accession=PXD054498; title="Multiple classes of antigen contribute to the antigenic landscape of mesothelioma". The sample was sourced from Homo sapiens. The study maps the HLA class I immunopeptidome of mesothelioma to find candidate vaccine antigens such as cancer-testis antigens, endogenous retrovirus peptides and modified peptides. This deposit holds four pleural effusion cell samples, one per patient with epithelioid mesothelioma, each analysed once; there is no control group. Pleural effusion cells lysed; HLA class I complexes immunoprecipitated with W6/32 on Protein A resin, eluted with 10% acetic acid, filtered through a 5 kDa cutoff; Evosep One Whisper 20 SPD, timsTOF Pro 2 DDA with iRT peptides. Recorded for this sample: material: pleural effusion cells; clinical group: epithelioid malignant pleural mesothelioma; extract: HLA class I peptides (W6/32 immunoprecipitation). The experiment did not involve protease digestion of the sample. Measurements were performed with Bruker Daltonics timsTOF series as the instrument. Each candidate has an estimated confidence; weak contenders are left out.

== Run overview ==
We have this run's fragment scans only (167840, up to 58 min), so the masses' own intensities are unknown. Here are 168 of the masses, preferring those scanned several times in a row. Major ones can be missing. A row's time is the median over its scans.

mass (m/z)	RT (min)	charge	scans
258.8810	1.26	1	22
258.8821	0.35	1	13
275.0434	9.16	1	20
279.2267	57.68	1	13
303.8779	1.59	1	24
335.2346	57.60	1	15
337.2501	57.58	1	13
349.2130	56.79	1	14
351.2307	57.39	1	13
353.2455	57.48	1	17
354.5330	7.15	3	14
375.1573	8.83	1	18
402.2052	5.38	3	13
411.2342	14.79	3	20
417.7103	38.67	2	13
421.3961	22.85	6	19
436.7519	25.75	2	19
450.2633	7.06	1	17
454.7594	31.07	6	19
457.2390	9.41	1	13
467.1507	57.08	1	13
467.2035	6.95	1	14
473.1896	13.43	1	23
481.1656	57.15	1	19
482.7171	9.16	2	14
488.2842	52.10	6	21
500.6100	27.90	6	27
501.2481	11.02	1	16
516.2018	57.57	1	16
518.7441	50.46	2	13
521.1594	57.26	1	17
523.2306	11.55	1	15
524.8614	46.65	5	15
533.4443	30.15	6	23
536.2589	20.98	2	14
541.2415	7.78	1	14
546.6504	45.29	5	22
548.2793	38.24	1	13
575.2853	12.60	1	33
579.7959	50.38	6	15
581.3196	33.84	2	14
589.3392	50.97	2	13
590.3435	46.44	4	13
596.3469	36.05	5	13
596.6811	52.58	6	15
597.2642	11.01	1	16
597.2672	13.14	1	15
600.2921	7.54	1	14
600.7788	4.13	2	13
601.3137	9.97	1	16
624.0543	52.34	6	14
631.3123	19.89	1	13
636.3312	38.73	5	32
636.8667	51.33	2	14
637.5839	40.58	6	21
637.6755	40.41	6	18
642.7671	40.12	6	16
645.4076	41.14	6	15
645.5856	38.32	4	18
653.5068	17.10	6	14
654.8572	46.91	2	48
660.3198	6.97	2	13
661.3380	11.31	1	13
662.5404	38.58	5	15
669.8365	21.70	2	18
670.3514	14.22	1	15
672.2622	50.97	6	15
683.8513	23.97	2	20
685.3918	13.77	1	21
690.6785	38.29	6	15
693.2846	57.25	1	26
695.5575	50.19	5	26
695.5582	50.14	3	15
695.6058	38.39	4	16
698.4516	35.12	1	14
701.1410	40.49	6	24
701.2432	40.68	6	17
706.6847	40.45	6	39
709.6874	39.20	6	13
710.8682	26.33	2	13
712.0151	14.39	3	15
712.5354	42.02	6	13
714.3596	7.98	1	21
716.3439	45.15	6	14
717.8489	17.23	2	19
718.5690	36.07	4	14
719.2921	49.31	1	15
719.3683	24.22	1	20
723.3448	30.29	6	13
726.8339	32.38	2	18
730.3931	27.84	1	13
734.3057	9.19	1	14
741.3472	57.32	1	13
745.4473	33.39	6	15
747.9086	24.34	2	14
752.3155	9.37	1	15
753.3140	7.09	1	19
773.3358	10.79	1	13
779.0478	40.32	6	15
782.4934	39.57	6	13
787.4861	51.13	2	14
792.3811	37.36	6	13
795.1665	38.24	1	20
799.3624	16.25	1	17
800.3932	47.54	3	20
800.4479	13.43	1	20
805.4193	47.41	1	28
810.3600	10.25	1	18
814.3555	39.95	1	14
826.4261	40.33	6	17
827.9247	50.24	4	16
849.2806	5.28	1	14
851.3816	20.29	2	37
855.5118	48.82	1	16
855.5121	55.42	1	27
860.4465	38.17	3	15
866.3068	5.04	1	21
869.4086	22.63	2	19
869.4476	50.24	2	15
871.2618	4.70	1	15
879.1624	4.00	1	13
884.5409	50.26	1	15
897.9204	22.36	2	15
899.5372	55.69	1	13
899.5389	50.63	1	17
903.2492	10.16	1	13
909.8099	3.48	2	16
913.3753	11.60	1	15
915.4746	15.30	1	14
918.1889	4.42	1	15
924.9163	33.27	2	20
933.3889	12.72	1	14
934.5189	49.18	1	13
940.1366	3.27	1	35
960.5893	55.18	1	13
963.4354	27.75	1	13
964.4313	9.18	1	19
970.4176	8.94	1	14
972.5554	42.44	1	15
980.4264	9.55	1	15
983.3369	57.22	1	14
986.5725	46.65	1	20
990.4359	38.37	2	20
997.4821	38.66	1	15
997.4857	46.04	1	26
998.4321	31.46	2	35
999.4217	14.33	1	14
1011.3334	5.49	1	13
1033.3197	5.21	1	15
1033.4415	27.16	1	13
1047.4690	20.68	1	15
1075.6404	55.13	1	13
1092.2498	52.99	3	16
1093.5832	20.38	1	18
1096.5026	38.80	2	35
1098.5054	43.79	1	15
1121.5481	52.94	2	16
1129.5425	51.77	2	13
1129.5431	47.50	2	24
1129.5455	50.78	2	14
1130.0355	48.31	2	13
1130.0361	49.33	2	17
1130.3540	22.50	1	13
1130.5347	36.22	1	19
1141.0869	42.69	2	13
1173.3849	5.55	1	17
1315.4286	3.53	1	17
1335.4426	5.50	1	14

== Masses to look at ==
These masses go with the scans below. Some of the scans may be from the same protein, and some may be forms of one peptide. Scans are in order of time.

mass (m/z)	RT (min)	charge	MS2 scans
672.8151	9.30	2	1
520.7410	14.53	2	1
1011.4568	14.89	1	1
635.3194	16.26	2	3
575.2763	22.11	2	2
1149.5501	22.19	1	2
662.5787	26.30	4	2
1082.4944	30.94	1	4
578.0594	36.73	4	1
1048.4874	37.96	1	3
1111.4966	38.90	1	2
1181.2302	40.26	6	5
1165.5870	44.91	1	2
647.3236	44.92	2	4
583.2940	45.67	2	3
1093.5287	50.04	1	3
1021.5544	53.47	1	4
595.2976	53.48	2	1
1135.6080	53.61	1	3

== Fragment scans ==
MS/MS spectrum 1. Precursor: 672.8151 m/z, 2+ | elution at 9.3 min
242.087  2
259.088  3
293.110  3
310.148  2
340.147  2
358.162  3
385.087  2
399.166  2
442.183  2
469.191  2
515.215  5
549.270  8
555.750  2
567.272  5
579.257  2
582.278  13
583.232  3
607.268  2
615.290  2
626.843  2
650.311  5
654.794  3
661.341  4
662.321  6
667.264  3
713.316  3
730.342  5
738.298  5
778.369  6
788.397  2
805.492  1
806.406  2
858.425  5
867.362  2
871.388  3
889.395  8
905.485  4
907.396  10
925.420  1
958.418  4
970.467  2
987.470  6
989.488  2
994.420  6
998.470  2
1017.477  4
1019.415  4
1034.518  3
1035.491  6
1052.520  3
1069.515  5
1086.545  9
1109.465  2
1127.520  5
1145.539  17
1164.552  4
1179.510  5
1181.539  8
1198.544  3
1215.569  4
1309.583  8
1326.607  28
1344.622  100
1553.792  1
Possible sequences:
- EEVEKYEKQY: 99%
Source protein: Interferon-induced GTP-binding protein Mx2 (MX2, P20592)
Fragment assignments:
259.088 → b2
293.110 → y2-NH3
310.148 → y2
340.147 → b3-H2O
358.162 → b3
469.191 → b4-H2O
549.270 → y4-H2O
567.272 → y4
582.278 → b9++
615.290 → b5
713.316 → y5-NH3
730.342 → y5
778.369 → b6
858.425 → y6
889.395 → b7-H2O
907.396 → b7
970.467 → y7-NH3
987.470 → y7
1017.477 → b8-H2O
1035.491 → b8
1069.515 → y8-NH3
1086.545 → y8
1145.539 → b9-H2O
1198.544 → y9-NH3
1215.569 → y9
1344.622 → prec

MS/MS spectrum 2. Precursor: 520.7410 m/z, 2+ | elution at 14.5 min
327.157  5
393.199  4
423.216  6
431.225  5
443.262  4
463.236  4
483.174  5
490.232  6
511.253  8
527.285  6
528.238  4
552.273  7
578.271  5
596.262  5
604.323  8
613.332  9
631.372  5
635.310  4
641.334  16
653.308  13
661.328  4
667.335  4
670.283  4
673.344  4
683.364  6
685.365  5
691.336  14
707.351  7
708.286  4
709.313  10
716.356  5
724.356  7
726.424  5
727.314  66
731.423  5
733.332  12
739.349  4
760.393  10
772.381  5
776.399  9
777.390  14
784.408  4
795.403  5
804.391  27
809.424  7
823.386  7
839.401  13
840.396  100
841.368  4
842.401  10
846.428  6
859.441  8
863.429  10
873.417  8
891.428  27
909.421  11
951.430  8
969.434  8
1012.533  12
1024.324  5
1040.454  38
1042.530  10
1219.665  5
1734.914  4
Possible sequences:
- AEIGRNYSM: 99%
Source protein: E3 SUMO-protein ligase PIAS1 (PIAS1, O75925)
Fragment assignments:
527.285 → b5
613.332 → a6
641.334 → b6
670.283 → y5
709.313 → y6-H2O
727.314 → y6
776.399 → a7
804.391 → b7
823.386 → y7-NH3
840.396 → y7
863.429 → a8
873.417 → b8-H2O
891.428 → b8
951.430 → y8-H2O
969.434 → y8

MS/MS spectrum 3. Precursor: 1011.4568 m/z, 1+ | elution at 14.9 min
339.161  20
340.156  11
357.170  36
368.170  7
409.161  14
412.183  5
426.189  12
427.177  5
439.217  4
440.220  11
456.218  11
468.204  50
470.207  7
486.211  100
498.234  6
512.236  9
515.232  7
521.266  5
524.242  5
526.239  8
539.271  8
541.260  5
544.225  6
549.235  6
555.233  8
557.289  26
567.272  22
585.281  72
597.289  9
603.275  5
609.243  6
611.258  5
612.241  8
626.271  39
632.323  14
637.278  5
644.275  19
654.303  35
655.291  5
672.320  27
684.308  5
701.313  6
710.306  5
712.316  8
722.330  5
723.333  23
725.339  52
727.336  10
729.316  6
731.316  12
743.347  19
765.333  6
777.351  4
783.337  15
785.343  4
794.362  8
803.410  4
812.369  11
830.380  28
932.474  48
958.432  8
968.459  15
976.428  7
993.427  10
Possible sequences:
- EVQEVSASY: 99%
Source protein: E3 SUMO-protein ligase PIAS1 (PIAS1, O75925)
Fragment assignments:
340.156 → y3
357.170 → b3
409.161 → y4-H2O
427.177 → y4
468.204 → b4-H2O
486.211 → b4
526.239 → y5
557.289 → a5
567.272 → b5-H2O
585.281 → b5
637.278 → y6-H2O
654.303 → b6-H2O
655.291 → y6
672.320 → b6
725.339 → b7-H2O
743.347 → b7
765.333 → y7-H2O
783.337 → y7
812.369 → b8-H2O
830.380 → b8
993.427 → prec-H2O

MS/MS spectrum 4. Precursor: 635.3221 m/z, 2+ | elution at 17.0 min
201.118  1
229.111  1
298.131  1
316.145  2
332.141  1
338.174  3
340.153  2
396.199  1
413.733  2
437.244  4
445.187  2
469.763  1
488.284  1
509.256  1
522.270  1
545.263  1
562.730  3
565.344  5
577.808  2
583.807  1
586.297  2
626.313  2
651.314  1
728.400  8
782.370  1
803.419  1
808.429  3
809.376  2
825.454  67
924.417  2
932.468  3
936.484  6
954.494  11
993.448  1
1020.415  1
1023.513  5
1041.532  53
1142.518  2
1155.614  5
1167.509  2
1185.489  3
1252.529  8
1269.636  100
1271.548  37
Possible sequences:
- DISEPYKVYR: 99%
Source protein: Interferon regulatory factor 8 (IRF8, Q02556)
Fragment assignments:
201.118 → a2
229.111 → b2
298.131 → b3-H2O
316.145 → b3
338.174 → y2
437.244 → y3
445.187 → b4
488.284 → int(PYKV)
565.344 → y4
577.808 → y9++
626.313 → prec-H2O++
728.400 → y5
808.429 → y6-NH3
825.454 → y6
932.468 → b8
936.484 → y7-H2O
954.494 → y7
1023.513 → y8-H2O
1041.532 → y8
1269.636 → prec

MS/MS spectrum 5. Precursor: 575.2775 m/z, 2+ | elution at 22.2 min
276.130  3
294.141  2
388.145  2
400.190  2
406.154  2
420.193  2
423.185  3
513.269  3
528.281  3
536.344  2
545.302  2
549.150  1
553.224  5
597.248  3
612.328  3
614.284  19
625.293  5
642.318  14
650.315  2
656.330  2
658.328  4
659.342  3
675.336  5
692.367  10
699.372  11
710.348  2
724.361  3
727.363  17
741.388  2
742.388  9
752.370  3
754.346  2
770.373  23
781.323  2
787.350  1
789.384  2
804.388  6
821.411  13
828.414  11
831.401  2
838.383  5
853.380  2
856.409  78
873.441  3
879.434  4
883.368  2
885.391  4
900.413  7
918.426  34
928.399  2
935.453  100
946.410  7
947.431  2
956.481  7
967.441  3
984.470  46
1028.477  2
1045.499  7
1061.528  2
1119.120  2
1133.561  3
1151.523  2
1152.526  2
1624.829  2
Possible sequences:
- DVNERIEQF: 99%
Source protein: CWF19-like protein 2 (CWF19L2, Q2TBE0)
Fragment assignments:
276.130 → y2-H2O
294.141 → y2
400.190 → int(NER)
406.154 → y3-NH3
420.193 → b7-NH3++
423.185 → y3
513.269 → int(NERI)
528.281 → int(ERIE)
597.248 → b5-NH3
614.284 → b5
675.336 → y5-NH3
692.367 → y5
699.372 → a6
710.348 → b6-NH3
727.363 → b6
804.388 → y6-NH3
821.411 → y6
828.414 → a7
856.409 → b7
918.426 → y7-NH3
935.453 → y7
956.481 → a8
967.441 → b8-NH3
984.470 → b8

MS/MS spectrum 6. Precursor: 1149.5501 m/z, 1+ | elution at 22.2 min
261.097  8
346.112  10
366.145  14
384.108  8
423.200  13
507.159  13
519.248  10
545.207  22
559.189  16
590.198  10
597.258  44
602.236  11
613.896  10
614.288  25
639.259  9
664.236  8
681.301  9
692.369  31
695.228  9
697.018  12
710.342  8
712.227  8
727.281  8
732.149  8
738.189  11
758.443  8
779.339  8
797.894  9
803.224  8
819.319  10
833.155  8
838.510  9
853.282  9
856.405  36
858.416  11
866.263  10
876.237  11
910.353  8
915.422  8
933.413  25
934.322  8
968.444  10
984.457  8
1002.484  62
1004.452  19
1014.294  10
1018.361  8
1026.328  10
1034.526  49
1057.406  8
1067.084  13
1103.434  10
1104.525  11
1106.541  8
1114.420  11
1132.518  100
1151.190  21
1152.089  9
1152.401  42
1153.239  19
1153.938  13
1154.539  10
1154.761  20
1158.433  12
The same neutral mass as scan 5, at another charge and at about the same time. Recurring here: scan 5's b5, b7, b8 and y5.
Possible sequences:
- DVNERIEQF: 99%
Source protein: CWF19-like protein 2 (CWF19L2, Q2TBE0)
Fragment assignments:
423.200 → y3
519.248 → y4-NH3
597.258 → b5-NH3
614.288 → b5
692.369 → y5
710.342 → b6-NH3
856.405 → b7
984.457 → b8
1034.526 → y8
1132.518 → prec-NH3

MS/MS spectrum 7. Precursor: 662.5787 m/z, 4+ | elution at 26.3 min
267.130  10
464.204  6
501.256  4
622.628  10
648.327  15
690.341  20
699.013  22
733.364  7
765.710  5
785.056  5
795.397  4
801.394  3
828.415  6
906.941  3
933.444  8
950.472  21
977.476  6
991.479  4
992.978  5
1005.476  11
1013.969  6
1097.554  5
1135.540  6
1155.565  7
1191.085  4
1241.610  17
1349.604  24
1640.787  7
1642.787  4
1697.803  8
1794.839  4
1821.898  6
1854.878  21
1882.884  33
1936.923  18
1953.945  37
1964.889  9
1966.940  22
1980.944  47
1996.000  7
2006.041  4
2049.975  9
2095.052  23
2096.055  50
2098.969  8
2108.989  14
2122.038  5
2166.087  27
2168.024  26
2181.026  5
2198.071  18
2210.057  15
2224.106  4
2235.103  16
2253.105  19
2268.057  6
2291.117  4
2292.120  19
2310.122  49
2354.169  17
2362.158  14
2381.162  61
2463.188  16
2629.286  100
Possible sequences:
- SHQKRTPDFHDKYGNAVLASGATF: 99%
Source protein: Cytochrome c oxidase subunit 7B, mitochondrial (COX7B, P24311)
Fragment assignments:
267.130 → y2
464.204 → int(DKYG)
648.327 → y7-H2O
699.013 → b18+++
765.710 → y21+++
933.444 → b8-NH3
950.472 → b8
991.479 → b17++
1097.554 → b9
1155.565 → b21++
1191.085 → b22++
1241.610 → b23++
1640.787 → b13
1697.803 → b14
1794.839 → b15-NH3
1854.878 → a16
1882.884 → b16
2095.052 → b18
2096.055 → b18 M+1
2166.087 → b19
2235.103 → b20-H2O
2253.105 → b20
2292.120 → b21-H2O
2310.122 → b21
2381.162 → b22

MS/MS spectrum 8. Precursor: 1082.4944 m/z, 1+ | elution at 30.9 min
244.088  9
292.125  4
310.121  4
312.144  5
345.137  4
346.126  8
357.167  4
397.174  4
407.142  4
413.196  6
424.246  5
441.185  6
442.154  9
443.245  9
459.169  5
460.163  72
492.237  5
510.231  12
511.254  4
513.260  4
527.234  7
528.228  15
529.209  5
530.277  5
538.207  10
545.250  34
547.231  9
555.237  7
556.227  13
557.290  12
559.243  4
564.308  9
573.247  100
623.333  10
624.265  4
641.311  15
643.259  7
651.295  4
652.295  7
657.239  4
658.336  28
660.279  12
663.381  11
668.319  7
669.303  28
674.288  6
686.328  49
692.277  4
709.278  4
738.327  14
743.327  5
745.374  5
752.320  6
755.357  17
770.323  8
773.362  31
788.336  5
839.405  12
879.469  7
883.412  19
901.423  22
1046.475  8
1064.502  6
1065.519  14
Possible sequences:
- NETDILSQY: 99%
Source protein: Metastasis-associated protein MTA2 (MTA2, O94776)
Fragment assignments:
244.088 → b2
292.125 → y2-H2O
345.137 → b3
346.126 → int(ETD)
442.154 → b4-H2O
443.245 → int(TDIL)
460.163 → b4
492.237 → y4-H2O
545.250 → a5
555.237 → b5-H2O
573.247 → b5
623.333 → y5
658.336 → a6
668.319 → b6-H2O
669.303 → b6-NH3
686.328 → b6
745.374 → a7
755.357 → b7-H2O
773.362 → b7
839.405 → y7
883.412 → b8-H2O
901.423 → b8

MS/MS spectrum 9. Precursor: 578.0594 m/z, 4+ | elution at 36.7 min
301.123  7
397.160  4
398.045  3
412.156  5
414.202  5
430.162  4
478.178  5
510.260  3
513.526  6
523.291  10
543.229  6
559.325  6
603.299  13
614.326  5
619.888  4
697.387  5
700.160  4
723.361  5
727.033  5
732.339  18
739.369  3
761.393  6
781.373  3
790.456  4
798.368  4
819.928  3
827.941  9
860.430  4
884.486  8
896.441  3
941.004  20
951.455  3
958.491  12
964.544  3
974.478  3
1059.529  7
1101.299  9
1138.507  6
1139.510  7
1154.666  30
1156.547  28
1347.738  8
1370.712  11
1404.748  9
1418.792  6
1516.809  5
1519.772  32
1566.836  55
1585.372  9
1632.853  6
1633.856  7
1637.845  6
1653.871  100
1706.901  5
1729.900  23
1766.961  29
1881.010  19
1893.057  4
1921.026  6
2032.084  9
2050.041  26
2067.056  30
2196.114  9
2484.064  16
Possible sequences:
- IEWNLSPVGRVTPKEWRNQ: 99%
Source protein: Cytochrome c oxidase subunit 7B, mitochondrial (COX7B, P24311)
Fragment assignments:
301.123 → int(WN)
603.299 → y4
732.339 → y5
860.430 → y6
941.004 → y16++
1370.712 → y11
1566.836 → y13
1653.871 → y14
1706.901 → b15
1766.961 → y15
1881.010 → y16
2032.084 → b17-NH3
2050.041 → y17-NH3
2067.056 → y17
2196.114 → y18

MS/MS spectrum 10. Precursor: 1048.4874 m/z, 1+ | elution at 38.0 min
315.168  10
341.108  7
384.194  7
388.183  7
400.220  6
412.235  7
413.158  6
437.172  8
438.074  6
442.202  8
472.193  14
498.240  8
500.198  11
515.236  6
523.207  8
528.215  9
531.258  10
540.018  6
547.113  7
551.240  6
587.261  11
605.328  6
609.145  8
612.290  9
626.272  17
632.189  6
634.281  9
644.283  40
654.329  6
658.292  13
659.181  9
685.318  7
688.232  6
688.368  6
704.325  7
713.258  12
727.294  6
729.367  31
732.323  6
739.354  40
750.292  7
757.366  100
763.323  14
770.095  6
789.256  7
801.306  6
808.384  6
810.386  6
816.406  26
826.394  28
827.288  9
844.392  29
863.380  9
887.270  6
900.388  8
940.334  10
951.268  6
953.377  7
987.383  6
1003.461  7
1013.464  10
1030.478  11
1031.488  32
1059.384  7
Possible sequences:
- SVVEDGGLSW: 99%
Source protein: CWF19-like protein 2 (CWF19L2, Q2TBE0)
Fragment assignments:
315.168 → int(GGLS)
587.261 → b6
626.272 → b7-H2O
634.281 → y6
644.283 → b7
729.367 → a8
739.354 → b8-H2O
757.366 → b8
763.323 → y7
816.406 → a9
826.394 → b9-H2O
844.392 → b9
1030.478 → prec-H2O

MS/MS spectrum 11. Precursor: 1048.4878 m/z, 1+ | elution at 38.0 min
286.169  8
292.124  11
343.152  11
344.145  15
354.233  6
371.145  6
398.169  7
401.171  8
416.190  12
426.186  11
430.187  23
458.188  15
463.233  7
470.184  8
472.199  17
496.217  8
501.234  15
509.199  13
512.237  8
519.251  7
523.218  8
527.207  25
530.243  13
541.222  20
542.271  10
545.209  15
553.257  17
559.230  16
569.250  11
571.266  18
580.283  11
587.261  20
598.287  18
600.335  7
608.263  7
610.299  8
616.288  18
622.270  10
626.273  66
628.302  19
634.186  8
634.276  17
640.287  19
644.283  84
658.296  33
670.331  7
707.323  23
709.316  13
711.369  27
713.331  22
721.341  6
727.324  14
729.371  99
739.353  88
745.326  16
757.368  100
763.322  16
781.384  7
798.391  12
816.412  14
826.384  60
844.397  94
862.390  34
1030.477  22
The same precursor as scan 10 and at about the same time. The peaks in common include scan 10's b6, b7, b8, b9, y6 and y7.
Possible sequences:
- SVVEDGGLSW: 99%
Source protein: CWF19-like protein 2 (CWF19L2, Q2TBE0)
Fragment assignments:
286.169 → b3
292.124 → y2
343.152 → int(DGGL)
344.145 → int(VED)
501.234 → y5-H2O
512.237 → b5-H2O
519.251 → y5
530.243 → b5
569.250 → b6-H2O
587.261 → b6
616.288 → a7
626.273 → b7-H2O
634.276 → y6
644.283 → b7
729.371 → a8
739.353 → b8-H2O
757.368 → b8
763.322 → y7
816.412 → a9
826.384 → b9-H2O
844.397 → b9
862.390 → y8
1030.477 → prec-H2O

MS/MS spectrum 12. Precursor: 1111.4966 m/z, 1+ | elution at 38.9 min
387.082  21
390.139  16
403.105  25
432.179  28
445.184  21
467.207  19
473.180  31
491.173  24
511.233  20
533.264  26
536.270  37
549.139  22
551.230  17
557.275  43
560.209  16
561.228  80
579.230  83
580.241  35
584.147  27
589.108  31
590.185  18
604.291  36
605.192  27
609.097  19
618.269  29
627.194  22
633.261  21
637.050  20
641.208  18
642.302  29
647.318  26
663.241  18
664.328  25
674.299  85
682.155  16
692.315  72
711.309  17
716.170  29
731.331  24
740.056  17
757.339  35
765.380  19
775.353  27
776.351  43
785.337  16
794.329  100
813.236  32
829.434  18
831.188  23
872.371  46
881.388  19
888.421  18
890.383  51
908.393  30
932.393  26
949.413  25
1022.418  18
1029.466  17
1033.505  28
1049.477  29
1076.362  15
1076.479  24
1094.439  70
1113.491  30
Possible sequences:
- ETYNALTNW: 99%
Source protein: Ras-related protein Rab-4A (RAB4A, P20338)
Fragment assignments:
491.173 → b4-NH3
533.264 → y4
551.230 → a5
561.228 → b5-H2O
579.230 → b5
580.241 → b5 M+1
604.291 → y5
674.299 → b6-H2O
692.315 → b6
775.353 → b7-H2O
776.351 → b7-NH3
881.388 → y7
890.383 → b8-NH3
1094.439 → prec-NH3

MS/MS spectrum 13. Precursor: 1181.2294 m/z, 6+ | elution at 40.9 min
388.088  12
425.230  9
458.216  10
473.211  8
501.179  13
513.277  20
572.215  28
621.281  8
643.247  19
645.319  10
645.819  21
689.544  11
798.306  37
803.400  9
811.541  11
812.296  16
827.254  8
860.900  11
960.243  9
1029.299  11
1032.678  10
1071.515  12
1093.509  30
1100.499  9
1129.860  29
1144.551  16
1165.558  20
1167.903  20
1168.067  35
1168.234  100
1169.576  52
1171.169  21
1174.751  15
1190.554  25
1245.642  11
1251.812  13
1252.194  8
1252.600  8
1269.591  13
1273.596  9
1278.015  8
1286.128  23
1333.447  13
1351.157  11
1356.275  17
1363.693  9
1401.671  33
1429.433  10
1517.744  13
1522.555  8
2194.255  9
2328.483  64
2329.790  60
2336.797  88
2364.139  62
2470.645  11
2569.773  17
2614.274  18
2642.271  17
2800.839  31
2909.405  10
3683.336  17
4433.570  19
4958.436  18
Possible sequences: none found

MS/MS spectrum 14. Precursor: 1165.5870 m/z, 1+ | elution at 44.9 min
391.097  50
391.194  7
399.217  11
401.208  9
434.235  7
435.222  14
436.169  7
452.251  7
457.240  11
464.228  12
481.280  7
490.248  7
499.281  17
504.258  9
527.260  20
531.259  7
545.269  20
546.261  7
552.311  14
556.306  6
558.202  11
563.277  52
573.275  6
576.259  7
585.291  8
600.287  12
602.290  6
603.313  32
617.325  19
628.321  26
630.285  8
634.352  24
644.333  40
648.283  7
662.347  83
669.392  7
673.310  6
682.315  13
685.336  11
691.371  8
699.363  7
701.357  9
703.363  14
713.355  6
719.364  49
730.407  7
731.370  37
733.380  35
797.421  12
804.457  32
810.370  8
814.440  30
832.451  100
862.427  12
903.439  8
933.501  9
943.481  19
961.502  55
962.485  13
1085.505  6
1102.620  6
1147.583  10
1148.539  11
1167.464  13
Possible sequences:
- YVATQVGIEW: 98%
Source protein: Cytochrome c oxidase subunit 7B, mitochondrial (COX7B, P24311)
Fragment assignments:
399.217 → int(VGIE)
435.222 → b4
545.269 → b5-H2O
546.261 → b5-NH3
563.277 → b5
585.291 → y5-H2O
603.313 → y5
634.352 → a6
644.333 → b6-H2O
662.347 → b6
691.371 → a7
701.357 → b7-H2O
713.355 → y6-H2O
719.364 → b7
731.370 → y6
804.457 → a8
814.440 → b8-H2O
832.451 → b8
903.439 → y8
933.501 → a9
943.481 → b9-H2O
961.502 → b9
1147.583 → prec-H2O
1148.539 → prec-NH3

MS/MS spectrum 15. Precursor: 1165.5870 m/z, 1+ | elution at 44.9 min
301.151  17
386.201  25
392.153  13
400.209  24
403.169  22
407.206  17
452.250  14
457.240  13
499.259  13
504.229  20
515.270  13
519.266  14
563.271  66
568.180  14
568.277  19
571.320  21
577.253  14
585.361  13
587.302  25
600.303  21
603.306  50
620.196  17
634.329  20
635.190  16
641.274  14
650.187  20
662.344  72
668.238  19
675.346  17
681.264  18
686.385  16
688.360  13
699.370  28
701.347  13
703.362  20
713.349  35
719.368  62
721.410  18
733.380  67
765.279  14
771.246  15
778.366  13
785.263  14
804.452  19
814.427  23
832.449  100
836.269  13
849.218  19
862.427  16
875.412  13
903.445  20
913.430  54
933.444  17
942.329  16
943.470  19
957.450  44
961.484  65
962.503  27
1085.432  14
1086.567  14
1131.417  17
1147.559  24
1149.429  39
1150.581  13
The same precursor as scan 14 and at about the same time. Recurring here: scan 14's b5, b6, b7, b8, b9, y5 and y8.
Possible sequences:
- YVATQVGIEW: 99%
Source protein: Cytochrome c oxidase subunit 7B, mitochondrial (COX7B, P24311)
Fragment assignments:
301.151 → int(ATQ)
386.201 → int(TQVG)
400.209 → int(VATQ)
504.229 → y4
563.271 → b5
603.306 → y5
662.344 → b6
701.347 → b7-H2O
713.349 → y6-H2O
719.368 → b7
804.452 → a8
814.427 → b8-H2O
832.449 → b8
903.445 → y8
943.470 → b9-H2O
961.484 → b9
962.503 → b9 M+1
1147.559 → prec-H2O

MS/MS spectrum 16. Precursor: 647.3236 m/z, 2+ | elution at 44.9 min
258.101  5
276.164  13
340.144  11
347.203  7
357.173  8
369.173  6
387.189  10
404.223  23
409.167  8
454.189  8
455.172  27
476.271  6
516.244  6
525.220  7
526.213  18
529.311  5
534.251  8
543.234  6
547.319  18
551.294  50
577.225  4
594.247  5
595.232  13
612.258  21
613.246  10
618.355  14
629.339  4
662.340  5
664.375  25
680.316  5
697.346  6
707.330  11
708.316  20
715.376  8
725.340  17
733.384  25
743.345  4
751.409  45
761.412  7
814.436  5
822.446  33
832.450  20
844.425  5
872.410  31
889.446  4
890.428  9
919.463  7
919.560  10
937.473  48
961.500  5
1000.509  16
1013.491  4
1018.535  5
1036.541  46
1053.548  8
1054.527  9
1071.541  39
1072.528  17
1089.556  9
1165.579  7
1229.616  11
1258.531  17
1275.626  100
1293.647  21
Possible sequences:
- QEVDASIFKAW: 99%
Source protein: Interferon regulatory factor 8 (IRF8, Q02556)
Fragment assignments:
258.101 → b2
276.164 → int(FK)
340.144 → b3-NH3
347.203 → int(FKA)
357.173 → b3
387.189 → y3-NH3
404.223 → y3
454.189 → b4-H2O
455.172 → b4-NH3
525.220 → b5-H2O
526.213 → b5-NH3
543.234 → b5
551.294 → y4
612.258 → b6-H2O
613.246 → b6-NH3
664.375 → y5
725.340 → b7-H2O
733.384 → y6-H2O
743.345 → b7
751.409 → y6
822.446 → y7
872.410 → b8-H2O
890.428 → b8
919.463 → y8-H2O
937.473 → y8
1000.509 → b9-H2O
1018.535 → b9
1036.541 → y9
1071.541 → b10-H2O
1072.528 → b10-NH3
1089.556 → b10
1165.579 → y10
1293.647 → prec

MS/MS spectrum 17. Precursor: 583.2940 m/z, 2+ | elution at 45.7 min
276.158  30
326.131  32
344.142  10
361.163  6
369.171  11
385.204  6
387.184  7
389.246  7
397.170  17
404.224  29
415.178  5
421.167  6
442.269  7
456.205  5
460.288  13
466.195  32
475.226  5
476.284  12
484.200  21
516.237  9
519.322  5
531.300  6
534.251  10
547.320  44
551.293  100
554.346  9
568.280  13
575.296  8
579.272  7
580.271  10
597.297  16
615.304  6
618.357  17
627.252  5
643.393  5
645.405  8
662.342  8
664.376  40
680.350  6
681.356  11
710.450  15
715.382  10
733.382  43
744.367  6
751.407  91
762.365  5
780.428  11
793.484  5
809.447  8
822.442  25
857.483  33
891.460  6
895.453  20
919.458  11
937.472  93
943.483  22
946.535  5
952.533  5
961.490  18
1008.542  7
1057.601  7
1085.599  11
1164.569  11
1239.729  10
Relative to scan 16, the neutral mass is about 128.06 Da lighter. Shared peaks include that scan's y3, y4, y5, y6, y7 and y8. Shifted by that mass: scan 16's b5 to 415.178 (b4 here), b8 to 762.365 (b7 here), b10 to 961.490 (b9 here).
Possible sequences:
- EVDASIFKAW: 99%
Source protein: Interferon regulatory factor 8 (IRF8, Q02556)
Fragment assignments:
326.131 → b3-H2O
344.142 → b3
387.184 → a4
389.246 → int(IFK)
397.170 → b4-H2O
404.224 → y3
415.178 → b4
460.288 → int(IFKA)
476.284 → int(SIFK)
484.200 → b5-H2O
551.293 → y4
664.376 → y5
751.407 → y6
762.365 → b7
822.442 → y7
919.458 → y8-H2O
937.472 → y8
943.483 → b9-H2O
961.490 → b9

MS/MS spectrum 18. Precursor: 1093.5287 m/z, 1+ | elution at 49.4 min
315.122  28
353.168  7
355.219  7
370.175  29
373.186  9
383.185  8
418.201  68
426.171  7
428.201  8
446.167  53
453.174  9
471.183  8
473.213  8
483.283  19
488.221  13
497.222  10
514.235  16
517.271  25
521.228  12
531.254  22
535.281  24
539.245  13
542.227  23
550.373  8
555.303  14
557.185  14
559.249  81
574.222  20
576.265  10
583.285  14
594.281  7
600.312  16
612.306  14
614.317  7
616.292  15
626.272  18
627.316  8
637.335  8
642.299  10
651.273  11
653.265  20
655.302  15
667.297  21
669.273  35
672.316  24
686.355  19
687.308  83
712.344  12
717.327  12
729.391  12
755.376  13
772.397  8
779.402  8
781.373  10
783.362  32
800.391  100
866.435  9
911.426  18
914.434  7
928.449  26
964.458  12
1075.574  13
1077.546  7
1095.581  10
Possible sequences:
- AENMIQLQF: 99%
Source protein: Interferon-induced GTP-binding protein Mx2 (MX2, P20592)
Fragment assignments:
373.186 → int(MIQ)
446.167 → b4
483.283 → int(IQLQ)
517.271 → y4-H2O
531.254 → a5
535.281 → y4
542.227 → b5-NH3
559.249 → b5
687.308 → b6
772.397 → a7
779.402 → y6
783.362 → b7-NH3
800.391 → b7
911.426 → b8-NH3
928.449 → b8

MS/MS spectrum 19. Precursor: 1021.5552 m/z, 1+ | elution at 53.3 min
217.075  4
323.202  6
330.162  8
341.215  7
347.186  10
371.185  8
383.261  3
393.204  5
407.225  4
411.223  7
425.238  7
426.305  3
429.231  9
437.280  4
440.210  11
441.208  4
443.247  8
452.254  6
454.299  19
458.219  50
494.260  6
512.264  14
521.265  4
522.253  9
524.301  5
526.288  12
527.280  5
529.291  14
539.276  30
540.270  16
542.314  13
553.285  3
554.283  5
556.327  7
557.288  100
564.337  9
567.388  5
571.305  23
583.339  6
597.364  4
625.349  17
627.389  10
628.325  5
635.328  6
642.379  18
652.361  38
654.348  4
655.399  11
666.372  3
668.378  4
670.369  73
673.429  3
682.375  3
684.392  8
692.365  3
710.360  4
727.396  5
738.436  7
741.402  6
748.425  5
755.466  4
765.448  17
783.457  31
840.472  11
Possible sequences:
- SELQVLLGY: 99%
Source protein: E3 SUMO-protein ligase PIAS1 (PIAS1, O75925)
Fragment assignments:
330.162 → b3
341.215 → int(LQV)
371.185 → int(ELQ)
383.261 → int(VLLG)
440.210 → b4-H2O
441.208 → b4-H2O M+1
454.299 → int(LQVL)
458.219 → b4
529.291 → a5
539.276 → b5-H2O
540.270 → b5-H2O M+1
557.288 → b5
564.337 → y5
642.379 → a6
652.361 → b6-H2O
670.369 → b6
755.466 → a7
765.448 → b7-H2O
783.457 → b7
840.472 → b8

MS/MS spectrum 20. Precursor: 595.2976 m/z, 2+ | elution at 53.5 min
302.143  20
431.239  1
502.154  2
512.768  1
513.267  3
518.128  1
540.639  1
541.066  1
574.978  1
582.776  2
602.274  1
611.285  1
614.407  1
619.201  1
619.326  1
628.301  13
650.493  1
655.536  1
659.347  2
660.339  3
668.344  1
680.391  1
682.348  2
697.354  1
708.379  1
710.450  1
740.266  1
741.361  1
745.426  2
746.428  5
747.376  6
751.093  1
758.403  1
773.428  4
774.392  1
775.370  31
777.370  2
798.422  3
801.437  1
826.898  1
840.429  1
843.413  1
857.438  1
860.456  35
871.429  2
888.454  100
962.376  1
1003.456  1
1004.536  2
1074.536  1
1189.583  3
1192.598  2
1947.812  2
Possible sequences:
- DIRQDFLPW: 99%
Source protein: Metastasis-associated protein MTA2 (MTA2, O94776) (or a close relative)
Fragment assignments:
302.143 → y2
513.267 → b4
611.285 → b5-NH3
628.301 → b5
747.376 → a6
775.370 → b6
860.456 → a7
871.429 → b7-NH3
888.454 → b7
1074.536 → y8
1189.583 → prec

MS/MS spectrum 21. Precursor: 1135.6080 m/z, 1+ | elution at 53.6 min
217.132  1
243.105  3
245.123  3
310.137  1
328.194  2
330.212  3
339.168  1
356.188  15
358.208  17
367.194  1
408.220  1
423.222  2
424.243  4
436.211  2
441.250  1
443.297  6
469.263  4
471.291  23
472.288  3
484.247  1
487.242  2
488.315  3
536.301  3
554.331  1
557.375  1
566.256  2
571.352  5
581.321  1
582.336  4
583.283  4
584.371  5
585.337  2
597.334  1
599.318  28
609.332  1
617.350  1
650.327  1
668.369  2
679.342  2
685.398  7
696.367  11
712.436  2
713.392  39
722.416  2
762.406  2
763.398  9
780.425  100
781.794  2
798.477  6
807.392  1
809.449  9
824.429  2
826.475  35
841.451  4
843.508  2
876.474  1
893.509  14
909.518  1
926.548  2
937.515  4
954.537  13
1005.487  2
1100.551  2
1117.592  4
Possible sequences:
- NQIPFIIQY: 99%
Source protein: Interferon-induced GTP-binding protein Mx2 (MX2, P20592)
Fragment assignments:
217.132 → int(PF-CO)
243.105 → b2
245.123 → int(PF)
310.137 → y2
328.194 → a3
356.188 → b3
358.208 → int(IPF)
423.222 → y3
436.211 → b4-NH3
471.291 → int(IPFI)
472.288 → int(IPFI) M+1
536.301 → y4
583.283 → b5-NH3
685.398 → a6
696.367 → b6-NH3
713.392 → b6
763.398 → y6-NH3
780.425 → y6
798.477 → a7
809.449 → b7-NH3
826.475 → b7
876.474 → y7-NH3
893.509 → y7
926.548 → a8
937.515 → b8-NH3
954.537 → b8
1117.592 → prec-H2O

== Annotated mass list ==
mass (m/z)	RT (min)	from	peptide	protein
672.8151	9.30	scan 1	EEVEKYEKQY	MX2
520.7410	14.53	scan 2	AEIGRNYSM	PIAS1
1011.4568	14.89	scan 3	EVQEVSASY	PIAS1
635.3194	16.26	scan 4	DISEPYKVYR	IRF8
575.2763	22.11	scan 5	DVNERIEQF	CWF19L2
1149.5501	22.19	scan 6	DVNERIEQF	CWF19L2
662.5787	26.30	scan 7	SHQKRTPDFHDKYGNAVLASGATF	COX7B
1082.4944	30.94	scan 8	NETDILSQY	MTA2
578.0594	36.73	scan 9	IEWNLSPVGRVTPKEWRNQ	COX7B
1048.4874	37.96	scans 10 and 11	SVVEDGGLSW	CWF19L2
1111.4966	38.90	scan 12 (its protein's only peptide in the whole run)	ETYNALTNW	RAB4A (rests on one peptide)
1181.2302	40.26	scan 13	unknown	-
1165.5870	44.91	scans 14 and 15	YVATQVGIEW	COX7B
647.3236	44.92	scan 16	QEVDASIFKAW	IRF8
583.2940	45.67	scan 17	EVDASIFKAW	IRF8
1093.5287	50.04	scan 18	AENMIQLQF	MX2
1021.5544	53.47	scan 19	SELQVLLGY	PIAS1
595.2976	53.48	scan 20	DIRQDFLPW	MTA2 (or a close relative)
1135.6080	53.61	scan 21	NQIPFIIQY	MX2

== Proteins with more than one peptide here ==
- Scans 1, 18 and 21: 3 peptides of Interferon-induced GTP-binding protein Mx2 (MX2, P20592). These scans cover residues 478-487, 564-572 and 643-651 of its 715 residues.
- Scans 2, 3 and 19: 3 peptides of E3 SUMO-protein ligase PIAS1 (PIAS1, O75925). These scans cover residues 17-25, 272-280 and 421-429 of its 651 residues.
- Scans 4, 16 and 17: 3 peptides of Interferon regulatory factor 8 (IRF8, Q02556). These scans cover residues 50-60 and 102-111 of its 426 residues.
- Scans 5, 6, 10 and 11: 2 peptides of CWF19-like protein 2 (CWF19L2, Q2TBE0). These scans cover residues 62-70 and 223-232 of its 894 residues.
- Scans 7, 9, 14 and 15: 3 peptides of Cytochrome c oxidase subunit 7B, mitochondrial (COX7B, P24311). These scans cover residues 25-48 and 55-80 of its 80 residues.
- Scans 8 and 20: 2 peptides of Metastasis-associated protein MTA2 (MTA2, O94776). These scans cover residues 112-120 and 289-297 of its 668 residues. 1 of the peptides could also come from a close relative.